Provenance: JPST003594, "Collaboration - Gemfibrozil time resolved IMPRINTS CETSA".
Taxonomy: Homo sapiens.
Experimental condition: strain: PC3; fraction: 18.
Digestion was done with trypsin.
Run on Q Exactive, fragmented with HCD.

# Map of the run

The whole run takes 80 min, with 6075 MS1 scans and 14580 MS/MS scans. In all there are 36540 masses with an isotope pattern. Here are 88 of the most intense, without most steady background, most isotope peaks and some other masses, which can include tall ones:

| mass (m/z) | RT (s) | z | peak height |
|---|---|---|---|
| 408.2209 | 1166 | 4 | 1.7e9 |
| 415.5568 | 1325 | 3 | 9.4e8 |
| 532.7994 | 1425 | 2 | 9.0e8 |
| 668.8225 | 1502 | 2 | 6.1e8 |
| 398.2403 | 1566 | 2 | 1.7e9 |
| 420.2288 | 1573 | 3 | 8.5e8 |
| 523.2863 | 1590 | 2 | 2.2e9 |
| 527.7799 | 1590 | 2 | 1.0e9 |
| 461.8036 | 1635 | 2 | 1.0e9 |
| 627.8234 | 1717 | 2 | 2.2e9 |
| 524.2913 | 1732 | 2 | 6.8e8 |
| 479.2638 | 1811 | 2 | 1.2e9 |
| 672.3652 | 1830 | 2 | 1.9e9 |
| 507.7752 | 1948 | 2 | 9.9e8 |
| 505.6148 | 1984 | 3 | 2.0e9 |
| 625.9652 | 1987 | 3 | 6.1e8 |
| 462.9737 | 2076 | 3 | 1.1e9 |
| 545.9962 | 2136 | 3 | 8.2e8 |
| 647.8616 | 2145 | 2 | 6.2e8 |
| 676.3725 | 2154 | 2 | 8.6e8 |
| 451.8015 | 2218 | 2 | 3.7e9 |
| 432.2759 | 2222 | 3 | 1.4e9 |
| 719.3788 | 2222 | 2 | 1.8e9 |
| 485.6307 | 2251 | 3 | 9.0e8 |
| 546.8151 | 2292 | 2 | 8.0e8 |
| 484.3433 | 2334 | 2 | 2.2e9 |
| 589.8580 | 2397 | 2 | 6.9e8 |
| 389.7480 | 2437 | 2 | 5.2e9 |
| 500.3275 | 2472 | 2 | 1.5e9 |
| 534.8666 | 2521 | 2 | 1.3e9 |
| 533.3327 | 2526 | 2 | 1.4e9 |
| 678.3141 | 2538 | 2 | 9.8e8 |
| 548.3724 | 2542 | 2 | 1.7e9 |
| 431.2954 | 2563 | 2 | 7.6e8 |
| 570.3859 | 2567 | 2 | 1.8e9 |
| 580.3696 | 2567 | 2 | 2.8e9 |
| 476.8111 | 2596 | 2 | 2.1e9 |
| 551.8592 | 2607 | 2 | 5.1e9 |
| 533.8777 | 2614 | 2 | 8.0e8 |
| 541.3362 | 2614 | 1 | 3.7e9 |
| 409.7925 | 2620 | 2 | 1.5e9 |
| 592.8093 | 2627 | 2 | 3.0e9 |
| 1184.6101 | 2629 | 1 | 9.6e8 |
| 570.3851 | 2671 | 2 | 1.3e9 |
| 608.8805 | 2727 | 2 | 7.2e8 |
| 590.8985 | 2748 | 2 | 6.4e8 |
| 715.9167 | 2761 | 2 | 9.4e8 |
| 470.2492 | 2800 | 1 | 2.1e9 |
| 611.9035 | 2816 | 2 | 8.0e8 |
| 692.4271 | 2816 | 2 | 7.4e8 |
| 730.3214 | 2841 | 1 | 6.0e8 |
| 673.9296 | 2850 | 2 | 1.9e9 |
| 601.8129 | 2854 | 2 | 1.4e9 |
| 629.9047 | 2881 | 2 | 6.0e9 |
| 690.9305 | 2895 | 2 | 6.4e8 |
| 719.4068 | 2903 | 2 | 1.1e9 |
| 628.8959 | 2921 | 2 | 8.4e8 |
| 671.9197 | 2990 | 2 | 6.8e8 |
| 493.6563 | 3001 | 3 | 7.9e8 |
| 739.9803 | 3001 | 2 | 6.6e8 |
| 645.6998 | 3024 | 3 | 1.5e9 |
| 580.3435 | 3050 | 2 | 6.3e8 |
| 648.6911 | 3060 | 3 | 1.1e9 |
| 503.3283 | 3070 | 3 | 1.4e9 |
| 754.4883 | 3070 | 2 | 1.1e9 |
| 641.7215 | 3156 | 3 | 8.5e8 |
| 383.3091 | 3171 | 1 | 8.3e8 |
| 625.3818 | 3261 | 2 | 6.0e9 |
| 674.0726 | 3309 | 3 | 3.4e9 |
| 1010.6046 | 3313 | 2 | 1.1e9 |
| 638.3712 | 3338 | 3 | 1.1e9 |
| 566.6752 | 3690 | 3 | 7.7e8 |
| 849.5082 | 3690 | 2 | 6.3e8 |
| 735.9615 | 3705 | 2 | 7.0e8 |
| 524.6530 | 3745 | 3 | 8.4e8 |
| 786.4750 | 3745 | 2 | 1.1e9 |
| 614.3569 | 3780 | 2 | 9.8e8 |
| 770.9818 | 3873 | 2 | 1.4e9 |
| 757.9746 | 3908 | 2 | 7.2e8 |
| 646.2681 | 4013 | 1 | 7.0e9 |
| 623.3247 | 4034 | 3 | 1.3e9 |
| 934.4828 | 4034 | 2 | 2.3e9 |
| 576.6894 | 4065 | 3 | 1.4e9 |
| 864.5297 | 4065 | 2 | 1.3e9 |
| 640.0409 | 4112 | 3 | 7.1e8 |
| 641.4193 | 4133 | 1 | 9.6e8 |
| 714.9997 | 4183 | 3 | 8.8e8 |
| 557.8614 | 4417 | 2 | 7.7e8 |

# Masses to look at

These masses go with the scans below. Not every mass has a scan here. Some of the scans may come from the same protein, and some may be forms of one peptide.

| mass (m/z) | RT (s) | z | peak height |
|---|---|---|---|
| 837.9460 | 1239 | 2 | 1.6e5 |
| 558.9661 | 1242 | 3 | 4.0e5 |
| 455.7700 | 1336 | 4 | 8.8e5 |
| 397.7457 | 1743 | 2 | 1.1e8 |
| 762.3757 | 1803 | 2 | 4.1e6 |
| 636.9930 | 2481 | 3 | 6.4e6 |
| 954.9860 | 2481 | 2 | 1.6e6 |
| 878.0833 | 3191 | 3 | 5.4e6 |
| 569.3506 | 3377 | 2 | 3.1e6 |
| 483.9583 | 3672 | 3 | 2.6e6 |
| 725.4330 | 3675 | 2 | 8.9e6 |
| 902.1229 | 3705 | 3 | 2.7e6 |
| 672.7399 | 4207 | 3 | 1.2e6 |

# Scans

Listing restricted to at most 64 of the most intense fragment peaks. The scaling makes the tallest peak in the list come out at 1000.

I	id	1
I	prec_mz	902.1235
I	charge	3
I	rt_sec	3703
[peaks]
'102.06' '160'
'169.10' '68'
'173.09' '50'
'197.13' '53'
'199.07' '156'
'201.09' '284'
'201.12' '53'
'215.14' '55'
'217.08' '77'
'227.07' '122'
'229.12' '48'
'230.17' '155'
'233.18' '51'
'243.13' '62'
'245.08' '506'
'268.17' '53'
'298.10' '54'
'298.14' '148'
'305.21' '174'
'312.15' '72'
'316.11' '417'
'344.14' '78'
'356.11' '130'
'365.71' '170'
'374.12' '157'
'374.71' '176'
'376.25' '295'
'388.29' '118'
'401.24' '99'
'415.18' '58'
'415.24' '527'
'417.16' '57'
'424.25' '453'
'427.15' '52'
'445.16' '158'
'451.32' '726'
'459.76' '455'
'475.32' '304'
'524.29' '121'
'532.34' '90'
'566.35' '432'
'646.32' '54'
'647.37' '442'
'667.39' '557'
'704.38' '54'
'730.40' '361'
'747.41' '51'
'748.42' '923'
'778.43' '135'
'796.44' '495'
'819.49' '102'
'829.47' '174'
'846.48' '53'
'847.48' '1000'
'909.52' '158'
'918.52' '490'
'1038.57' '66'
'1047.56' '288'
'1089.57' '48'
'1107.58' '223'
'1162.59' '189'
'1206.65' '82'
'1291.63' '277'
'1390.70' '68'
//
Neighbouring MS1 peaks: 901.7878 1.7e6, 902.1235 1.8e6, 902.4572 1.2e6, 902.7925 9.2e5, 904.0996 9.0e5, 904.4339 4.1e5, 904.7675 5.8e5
Assignment: (tmtpro)-NTDLWIVMEYC(cam)GAGSVSDIIR as its M+1 isotope
Match probability: 40%
Lower-ranked matches: another sequence or form [60%]
Annotated peaks:
847.48  y8 isotope
748.42  b4
730.40  b4-H2O
1047.56  b6
305.21  whole tag
102.06  Imm-E
846.48  y8

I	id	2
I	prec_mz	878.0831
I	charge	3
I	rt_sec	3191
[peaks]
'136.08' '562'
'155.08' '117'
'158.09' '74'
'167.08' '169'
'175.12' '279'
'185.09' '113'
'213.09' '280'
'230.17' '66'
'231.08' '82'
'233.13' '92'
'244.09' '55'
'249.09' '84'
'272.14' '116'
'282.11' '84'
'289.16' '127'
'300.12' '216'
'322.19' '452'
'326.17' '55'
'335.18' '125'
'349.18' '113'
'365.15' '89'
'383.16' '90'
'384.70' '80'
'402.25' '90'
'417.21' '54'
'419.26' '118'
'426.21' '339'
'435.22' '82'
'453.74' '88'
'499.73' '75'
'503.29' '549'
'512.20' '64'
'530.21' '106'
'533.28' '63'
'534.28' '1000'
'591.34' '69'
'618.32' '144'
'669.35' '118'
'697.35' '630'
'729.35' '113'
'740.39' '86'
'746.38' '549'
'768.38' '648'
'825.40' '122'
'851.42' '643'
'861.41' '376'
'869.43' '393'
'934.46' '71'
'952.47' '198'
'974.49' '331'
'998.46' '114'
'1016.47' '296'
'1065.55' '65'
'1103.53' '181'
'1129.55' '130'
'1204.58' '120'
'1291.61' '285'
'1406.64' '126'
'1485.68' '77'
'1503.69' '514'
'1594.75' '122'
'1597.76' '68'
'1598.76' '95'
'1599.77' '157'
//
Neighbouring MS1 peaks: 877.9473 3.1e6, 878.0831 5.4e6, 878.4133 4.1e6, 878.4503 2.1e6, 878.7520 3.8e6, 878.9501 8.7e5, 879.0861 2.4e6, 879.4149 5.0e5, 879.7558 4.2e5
Assignment: (tmtpro)-NDYATM(ox)LPDSTEIDQDTINR
Match probability: 99%
Annotated peaks:
534.28  b2
768.38  b4
851.42  b5-H2O
697.35  b3
136.08  Imm-Y
746.38  y6
503.29  y4
1503.69  y13
869.43  b5
861.41  y7
974.49  y8
1016.47  b6
1291.61  y11
213.09  internal PD
175.12  y1
300.12  internal PDS
952.47  b6-CH4SO
1103.53  y9
1599.77  y14-H2O isotope
618.32  y5
1129.55  b7
289.16  y2
1406.64  y12
1594.75  b12-CH4SO
1204.58  y10
419.26  b1
669.35  a3
272.14  y2-NH3
998.46  b6-H2O
729.35  y6-NH3
185.09  internal PD-CO
530.21  internal PDSTE
1598.76  y14-H2O
402.25  y3
740.39  a4
282.11  internal PDS-H2O
249.09  internal TM(ox)
231.08  internal TM(ox)-H2O
1485.68  y13-H2O
158.09  y1-NH3
1065.55  b7-CH4SO
326.17  internal LPD
244.09  internal DQ

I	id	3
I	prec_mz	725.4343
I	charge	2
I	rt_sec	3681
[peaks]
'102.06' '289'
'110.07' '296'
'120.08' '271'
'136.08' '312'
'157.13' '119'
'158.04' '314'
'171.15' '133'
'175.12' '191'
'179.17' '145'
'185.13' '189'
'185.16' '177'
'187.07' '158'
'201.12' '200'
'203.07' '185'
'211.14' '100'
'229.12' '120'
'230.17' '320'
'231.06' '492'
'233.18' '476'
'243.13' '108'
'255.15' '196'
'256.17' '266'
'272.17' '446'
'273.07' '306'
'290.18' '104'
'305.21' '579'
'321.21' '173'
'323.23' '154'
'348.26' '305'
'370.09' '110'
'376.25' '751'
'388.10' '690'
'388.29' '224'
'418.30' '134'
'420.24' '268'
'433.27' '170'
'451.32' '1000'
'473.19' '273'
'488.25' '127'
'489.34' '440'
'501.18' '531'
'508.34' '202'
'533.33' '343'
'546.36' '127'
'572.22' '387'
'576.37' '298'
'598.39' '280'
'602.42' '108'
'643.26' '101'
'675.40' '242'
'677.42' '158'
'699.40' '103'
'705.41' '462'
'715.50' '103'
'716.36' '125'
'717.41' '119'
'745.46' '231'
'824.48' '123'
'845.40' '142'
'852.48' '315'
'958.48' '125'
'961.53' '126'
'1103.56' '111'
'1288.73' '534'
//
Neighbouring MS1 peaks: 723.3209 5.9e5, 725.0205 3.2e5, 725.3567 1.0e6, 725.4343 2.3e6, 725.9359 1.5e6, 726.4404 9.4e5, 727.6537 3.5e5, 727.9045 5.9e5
Assignment: (tmtpro)-ALSEFFK(tmtpro)
Match probability: 99%
Annotated peaks:
451.32  y1
376.25  b1
305.21  whole tag
705.41  b4
489.34  b2
852.48  b5
348.26  a1
576.37  b3
102.06  Imm-E
598.39  y2
120.08  Imm-F
745.46  y3
677.42  a4
961.53  y5
824.48  a5

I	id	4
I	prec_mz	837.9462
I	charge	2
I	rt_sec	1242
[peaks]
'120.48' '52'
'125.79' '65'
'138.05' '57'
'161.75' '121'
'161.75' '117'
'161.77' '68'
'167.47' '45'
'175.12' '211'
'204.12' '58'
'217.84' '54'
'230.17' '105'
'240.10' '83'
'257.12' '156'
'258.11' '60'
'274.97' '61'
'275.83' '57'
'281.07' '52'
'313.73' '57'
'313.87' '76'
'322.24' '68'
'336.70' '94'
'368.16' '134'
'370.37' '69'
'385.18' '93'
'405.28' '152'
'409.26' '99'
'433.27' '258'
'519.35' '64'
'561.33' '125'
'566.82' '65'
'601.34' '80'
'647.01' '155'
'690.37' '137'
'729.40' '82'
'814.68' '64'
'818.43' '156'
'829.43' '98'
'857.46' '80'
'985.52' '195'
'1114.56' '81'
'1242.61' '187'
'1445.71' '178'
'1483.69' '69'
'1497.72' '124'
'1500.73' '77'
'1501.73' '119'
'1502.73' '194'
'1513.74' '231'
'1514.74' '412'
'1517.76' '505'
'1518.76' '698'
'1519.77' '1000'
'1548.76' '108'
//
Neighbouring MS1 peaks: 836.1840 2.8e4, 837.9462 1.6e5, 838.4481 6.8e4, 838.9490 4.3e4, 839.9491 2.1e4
Assignment: (tmtpro)-QQEQQQQQVAR
Match probability: 99%
Annotated peaks:
433.27  b1
175.12  y1
985.52  y8
1242.61  y10
818.43  b4
405.28  a1
690.37  b3
561.33  b2
829.43  prec-NH3^2
385.18  internal QQQ
729.40  y6
1114.56  y9
601.34  y5
857.46  y7

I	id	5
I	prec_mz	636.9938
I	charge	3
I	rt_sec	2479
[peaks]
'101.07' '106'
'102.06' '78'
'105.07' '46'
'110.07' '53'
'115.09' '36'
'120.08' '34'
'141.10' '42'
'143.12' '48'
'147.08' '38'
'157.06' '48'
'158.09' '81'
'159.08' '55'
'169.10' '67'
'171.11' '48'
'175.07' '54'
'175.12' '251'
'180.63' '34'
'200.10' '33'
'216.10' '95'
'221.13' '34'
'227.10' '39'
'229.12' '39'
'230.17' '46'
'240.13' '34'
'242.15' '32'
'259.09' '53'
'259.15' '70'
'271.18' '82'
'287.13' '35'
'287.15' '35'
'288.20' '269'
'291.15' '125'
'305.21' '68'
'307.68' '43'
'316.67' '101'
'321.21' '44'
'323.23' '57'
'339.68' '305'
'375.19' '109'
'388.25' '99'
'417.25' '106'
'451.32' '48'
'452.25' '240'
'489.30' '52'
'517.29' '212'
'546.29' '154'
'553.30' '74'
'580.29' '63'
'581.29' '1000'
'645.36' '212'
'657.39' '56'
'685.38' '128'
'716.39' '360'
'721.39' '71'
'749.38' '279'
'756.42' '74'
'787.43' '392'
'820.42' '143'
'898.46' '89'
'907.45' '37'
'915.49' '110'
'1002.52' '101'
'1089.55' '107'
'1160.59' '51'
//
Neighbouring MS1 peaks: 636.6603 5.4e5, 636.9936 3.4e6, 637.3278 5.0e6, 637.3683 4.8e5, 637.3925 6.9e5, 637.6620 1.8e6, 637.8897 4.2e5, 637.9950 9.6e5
Assignment: (tmtpro)-M(ox)EPAASSQAAVEELR
Match probability: 99%
Annotated peaks:
581.29  b2
787.43  y7
716.39  y6
749.38  b4
288.20  y2
175.12  y1
452.25  b1
517.29  b2-CH4SO
645.36  y5
546.29  y4
820.42  b5
685.38  b4-CH4SO
915.49  y8
1089.55  y10
101.07  Imm-Q
417.25  y3
1002.52  y9
216.10  internal SQ
898.46  y8-NH3
271.18  y2-NH3
158.09  y1-NH3
102.06  Imm-E
553.30  a2
756.42  b5-CH4SO
721.39  a4
305.21  whole tag
169.10  internal PA
159.08  internal AS
175.07  internal SS
259.09  internal EE
1160.59  y11
171.11  internal AV
143.12  internal AV-CO
157.06  internal SS-H2O
141.10  internal PA-CO
227.10  internal EP
229.12  internal VE
147.08  internal SS-CO
907.45  b6
287.13  internal SQA
240.13  internal PAA
200.10  internal QA
242.15  internal AAV

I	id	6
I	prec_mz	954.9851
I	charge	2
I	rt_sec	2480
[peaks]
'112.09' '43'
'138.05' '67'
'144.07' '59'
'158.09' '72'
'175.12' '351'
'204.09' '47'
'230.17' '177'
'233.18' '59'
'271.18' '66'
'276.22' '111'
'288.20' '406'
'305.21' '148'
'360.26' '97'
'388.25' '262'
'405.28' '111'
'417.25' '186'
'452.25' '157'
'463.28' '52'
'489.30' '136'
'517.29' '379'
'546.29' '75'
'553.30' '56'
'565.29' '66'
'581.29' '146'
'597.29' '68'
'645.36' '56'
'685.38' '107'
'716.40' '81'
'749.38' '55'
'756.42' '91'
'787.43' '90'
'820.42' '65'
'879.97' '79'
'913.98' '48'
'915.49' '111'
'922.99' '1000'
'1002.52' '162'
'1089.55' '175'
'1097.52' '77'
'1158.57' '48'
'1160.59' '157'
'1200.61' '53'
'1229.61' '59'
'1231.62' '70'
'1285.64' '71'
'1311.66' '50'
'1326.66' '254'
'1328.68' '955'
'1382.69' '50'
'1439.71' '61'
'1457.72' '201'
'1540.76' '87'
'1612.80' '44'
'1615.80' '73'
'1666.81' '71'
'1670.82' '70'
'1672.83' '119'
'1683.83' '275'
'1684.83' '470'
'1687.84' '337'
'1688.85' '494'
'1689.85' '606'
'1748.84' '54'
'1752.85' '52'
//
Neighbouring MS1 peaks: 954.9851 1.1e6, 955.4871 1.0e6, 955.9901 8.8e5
Same neutral mass as scan 5, at another charge and at about the same time. Shared peaks include scan 5's y4, y5, y6, y7, y8, y9, y10 and y11.
Assignment: (tmtpro)-M(ox)EPAASSQAAVEELR
Match probability: 99%
Annotated peaks:
922.99  prec-CH4SO^2
1328.68  y13
288.20  y2
517.29  b2-CH4SO
175.12  y1
1457.72  y14
417.25  y3
1089.55  y10
1002.52  y9
452.25  b1
1160.59  y11
305.21  whole tag
581.29  b2
915.49  y8
685.38  b4-CH4SO
756.42  b5-CH4SO
787.43  y7
716.40  y6
546.29  y4
158.09  y1-NH3
1231.62  y12
271.18  y2-NH3
820.42  b5
1439.71  y14-H2O
553.30  a2
645.36  y5
749.38  b4
1200.61  b10-CH4SO
1311.66  y13-NH3
112.09  Imm-R-NH3

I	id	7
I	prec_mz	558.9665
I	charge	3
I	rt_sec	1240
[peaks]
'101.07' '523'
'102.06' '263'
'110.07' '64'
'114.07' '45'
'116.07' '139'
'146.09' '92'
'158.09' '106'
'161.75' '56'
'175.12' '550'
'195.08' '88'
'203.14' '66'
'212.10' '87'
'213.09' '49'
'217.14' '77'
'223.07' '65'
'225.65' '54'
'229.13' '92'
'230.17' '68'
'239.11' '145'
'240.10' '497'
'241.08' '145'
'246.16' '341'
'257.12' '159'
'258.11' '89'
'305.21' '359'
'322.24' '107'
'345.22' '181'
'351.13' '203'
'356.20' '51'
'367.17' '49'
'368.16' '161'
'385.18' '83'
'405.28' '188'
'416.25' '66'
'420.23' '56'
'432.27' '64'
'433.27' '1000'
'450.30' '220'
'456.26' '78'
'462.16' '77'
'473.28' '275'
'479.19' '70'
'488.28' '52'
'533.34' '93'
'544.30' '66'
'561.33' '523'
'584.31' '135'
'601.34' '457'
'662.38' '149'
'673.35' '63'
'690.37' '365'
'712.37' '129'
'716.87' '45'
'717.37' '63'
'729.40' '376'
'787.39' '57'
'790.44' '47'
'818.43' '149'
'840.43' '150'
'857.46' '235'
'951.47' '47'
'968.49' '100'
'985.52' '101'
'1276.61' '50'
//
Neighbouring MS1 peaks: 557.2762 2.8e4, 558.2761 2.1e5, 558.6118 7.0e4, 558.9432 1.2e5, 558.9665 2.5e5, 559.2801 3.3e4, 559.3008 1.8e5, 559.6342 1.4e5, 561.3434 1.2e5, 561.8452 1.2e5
Same neutral mass as scan 4, in a different charge state and at about the same time. Shared peaks include scan 4's b2, b3, b4, y1, y5, y6, y7 and y8.
Assignment: (tmtpro)-QQEQQQQQVAR
Match probability: 99%
Annotated peaks:
433.27  b1
175.12  y1
101.07  Imm-Q
561.33  b2
240.10  internal QE-H2O
601.34  y5
729.40  y6
690.37  b3
305.21  whole tag
246.16  y2
473.28  y4
102.06  Imm-E
857.46  y7
405.28  a1
345.22  y3
257.12  internal QQ
840.43  y7-NH3
662.38  a3
818.43  b4
584.31  y5-NH3
712.37  y6-NH3
158.09  y1-NH3
985.52  y8
968.49  y8-NH3
533.34  a2
229.13  y2-NH3
258.11  internal QE
385.18  internal QQQ
456.26  y4-NH3
544.30  b2-NH3
673.35  b3-NH3
790.44  a4

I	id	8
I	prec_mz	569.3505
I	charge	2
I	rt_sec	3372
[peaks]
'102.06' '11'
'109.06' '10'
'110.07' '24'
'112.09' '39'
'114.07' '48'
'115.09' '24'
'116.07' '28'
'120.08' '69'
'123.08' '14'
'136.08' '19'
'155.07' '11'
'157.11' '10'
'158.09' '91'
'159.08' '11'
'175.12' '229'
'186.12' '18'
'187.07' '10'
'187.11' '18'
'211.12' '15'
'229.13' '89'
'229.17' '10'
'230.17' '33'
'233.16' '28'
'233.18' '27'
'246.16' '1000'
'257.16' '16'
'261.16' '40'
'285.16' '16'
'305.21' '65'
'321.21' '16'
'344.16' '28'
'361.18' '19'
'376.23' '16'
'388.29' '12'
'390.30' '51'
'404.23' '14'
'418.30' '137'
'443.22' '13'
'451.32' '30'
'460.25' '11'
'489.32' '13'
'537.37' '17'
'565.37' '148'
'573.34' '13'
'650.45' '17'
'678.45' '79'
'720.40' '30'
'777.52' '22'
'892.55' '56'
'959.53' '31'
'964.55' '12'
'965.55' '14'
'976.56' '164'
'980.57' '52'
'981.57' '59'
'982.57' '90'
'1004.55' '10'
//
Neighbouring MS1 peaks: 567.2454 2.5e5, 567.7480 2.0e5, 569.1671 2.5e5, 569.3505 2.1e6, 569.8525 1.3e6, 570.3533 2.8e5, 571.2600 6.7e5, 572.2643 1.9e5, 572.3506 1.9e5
Assignment: (tmtpro)-LFIVDAR
Match probability: 99%
Annotated peaks:
246.16  y2
175.12  y1
565.37  b2
418.30  b1
158.09  y1-NH3
229.13  y2-NH3
678.45  b3
120.08  Imm-F
305.21  whole tag
892.55  b5
390.30  a1
261.16  internal FI
112.09  Imm-R-NH3
720.40  y6
344.16  y3-NH3
233.16  internal FI-CO
777.52  b4
361.18  y3
537.37  a2
650.45  a3
443.22  y4-NH3
573.34  y5
460.25  y4
159.08  internal DA-CO
187.07  internal DA
157.11  y1-H2O

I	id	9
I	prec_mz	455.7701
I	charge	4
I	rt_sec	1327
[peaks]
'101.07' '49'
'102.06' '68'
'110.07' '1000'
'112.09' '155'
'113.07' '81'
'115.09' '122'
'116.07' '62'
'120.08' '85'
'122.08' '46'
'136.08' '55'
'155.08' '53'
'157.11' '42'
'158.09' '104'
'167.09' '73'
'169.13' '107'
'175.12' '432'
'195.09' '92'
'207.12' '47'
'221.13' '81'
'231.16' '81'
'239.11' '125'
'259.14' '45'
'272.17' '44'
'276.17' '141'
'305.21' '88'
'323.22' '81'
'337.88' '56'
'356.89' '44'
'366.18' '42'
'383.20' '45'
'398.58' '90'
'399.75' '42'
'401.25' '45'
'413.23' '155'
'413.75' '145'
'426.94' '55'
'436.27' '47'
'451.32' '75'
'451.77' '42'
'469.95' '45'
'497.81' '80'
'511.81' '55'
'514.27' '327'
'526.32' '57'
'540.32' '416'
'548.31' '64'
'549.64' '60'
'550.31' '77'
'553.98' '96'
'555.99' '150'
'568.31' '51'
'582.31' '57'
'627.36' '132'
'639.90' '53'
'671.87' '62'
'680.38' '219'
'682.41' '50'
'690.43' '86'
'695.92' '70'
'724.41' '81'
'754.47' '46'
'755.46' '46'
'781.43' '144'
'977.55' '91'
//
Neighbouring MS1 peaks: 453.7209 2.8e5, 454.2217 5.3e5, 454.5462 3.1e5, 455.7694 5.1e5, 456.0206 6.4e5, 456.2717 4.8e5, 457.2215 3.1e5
Assignment: (tmtpro)-RPERPVGPLTHTR
Match probability: 99%
Annotated peaks:
110.07  Imm-H
175.12  y1
540.32  b7-NH3^2
514.27  y4
680.38  y12^2
413.23  y3
112.09  Imm-R-NH3
413.75  b4-NH3^2
781.43  y7
276.17  y2
627.36  y5
239.11  internal TH
158.09  y1-NH3
977.55  y9
398.58  b8^3
305.21  whole tag
724.41  y6
231.16  b1^2
695.92  b10-NH3^2
102.06  Imm-E
671.87  y12-NH3^2
511.81  b6-NH3^2
155.08  internal GP
207.12  y3^2
436.27  b9^3
259.14  y2-NH3
469.95  b10^3
383.20  internal PER
157.11  y1-H2O

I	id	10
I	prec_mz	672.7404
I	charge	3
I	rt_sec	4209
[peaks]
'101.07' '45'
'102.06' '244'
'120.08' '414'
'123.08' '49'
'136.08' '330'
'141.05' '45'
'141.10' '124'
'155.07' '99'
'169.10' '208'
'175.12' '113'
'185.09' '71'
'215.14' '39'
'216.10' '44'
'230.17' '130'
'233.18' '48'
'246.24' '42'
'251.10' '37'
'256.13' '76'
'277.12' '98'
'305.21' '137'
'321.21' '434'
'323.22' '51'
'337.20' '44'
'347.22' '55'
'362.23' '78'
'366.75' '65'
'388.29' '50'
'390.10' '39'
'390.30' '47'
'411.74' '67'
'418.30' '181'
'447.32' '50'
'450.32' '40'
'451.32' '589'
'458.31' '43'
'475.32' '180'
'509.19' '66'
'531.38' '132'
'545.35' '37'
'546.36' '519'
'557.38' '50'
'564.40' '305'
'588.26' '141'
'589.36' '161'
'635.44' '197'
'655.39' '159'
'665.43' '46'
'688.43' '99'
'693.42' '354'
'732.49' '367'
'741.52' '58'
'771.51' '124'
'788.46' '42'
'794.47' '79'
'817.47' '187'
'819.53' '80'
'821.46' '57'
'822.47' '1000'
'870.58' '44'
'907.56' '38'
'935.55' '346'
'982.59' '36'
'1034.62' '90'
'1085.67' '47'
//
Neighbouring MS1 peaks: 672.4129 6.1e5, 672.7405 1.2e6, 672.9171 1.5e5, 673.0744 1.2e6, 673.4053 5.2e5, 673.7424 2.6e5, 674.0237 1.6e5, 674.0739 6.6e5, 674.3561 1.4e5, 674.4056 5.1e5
Assignment: (tmtpro)-GLAFELVYSPAIK(tmtpro)
Match probability: 99%
Annotated peaks:
822.47  b5
451.32  y1
546.36  b3
120.08  Imm-F
732.49  y4
693.42  b4
935.55  b6
136.08  Imm-Y
564.40  y2
102.06  Imm-E
169.10  internal PA
635.44  y3
475.32  b2
589.36  y8-NH3^2
305.21  whole tag
141.10  internal PA-CO
277.12  internal FE
1034.62  b7
819.53  y5
794.47  a5
362.23  b1
256.13  internal SPA
185.09  internal SP
366.75  y4^2
447.32  a2
665.43  a4
907.56  a6
251.10  internal YS
982.59  y6

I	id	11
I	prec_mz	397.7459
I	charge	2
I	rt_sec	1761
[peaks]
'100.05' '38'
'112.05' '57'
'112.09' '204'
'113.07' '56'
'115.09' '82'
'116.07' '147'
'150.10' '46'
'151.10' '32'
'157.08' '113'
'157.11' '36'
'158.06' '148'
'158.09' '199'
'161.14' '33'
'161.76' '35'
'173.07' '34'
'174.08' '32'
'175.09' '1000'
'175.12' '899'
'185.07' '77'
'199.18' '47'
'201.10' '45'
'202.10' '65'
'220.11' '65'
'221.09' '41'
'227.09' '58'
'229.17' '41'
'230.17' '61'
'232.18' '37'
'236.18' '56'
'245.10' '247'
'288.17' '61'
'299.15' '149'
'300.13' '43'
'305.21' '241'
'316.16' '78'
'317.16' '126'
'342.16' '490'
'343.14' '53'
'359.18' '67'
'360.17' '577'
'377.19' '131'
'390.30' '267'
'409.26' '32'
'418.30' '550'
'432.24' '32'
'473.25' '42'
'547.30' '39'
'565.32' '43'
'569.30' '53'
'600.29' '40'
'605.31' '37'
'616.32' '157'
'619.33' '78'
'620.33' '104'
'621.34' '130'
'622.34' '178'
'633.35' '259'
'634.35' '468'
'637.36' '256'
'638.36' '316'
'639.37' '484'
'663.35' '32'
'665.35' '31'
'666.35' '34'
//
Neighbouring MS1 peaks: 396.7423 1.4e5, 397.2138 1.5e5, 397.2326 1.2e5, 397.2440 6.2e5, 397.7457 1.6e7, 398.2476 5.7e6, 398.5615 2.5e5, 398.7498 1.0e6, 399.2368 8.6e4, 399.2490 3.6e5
Assignment: no peptide assigned

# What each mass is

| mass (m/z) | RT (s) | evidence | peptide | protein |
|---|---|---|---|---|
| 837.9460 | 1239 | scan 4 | (tmtpro)-QQEQQQQQVAR | GOLIM4 |
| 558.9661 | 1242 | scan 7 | (tmtpro)-QQEQQQQQVAR | GOLIM4 |
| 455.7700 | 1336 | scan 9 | (tmtpro)-RPERPVGPLTHTR | SH3KBP1 |
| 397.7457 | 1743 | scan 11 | unlabelled | - |
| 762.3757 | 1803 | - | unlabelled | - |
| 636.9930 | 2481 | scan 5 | (tmtpro)-M(ox)EPAASSQAAVEELR | SH3KBP1 |
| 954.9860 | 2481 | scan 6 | (tmtpro)-M(ox)EPAASSQAAVEELR | SH3KBP1 |
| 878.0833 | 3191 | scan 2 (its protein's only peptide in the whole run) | (tmtpro)-NDYATM(ox)LPDSTEIDQDTINR | COL6A2 (rests on one peptide) |
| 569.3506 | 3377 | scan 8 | (tmtpro)-LFIVDAR | NSFL1C |
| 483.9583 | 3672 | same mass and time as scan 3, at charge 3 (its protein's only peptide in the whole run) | (tmtpro)-ALSEFFK(tmtpro) | FLNB (rests on one peptide) |
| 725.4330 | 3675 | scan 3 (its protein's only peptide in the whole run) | (tmtpro)-ALSEFFK(tmtpro) | FLNB (rests on one peptide) |
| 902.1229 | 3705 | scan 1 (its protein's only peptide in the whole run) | (tmtpro)-NTDLWIVMEYC(cam)GAGSVSDIIR as its M+1 isotope (only a guess) | STK4 (or a close relative), if the peptide is right (rests on one peptide) |
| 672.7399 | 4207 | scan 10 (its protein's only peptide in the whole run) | (tmtpro)-GLAFELVYSPAIK(tmtpro) | RPP30 (rests on one peptide) |

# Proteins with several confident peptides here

- Scans 5, 6 and 9: 2 peptides of SH3 domain-containing kinase-binding protein 1 (SH3KBP1, Q96B97). These scans cover residues 421-433 and 599-613 of its 665 residues.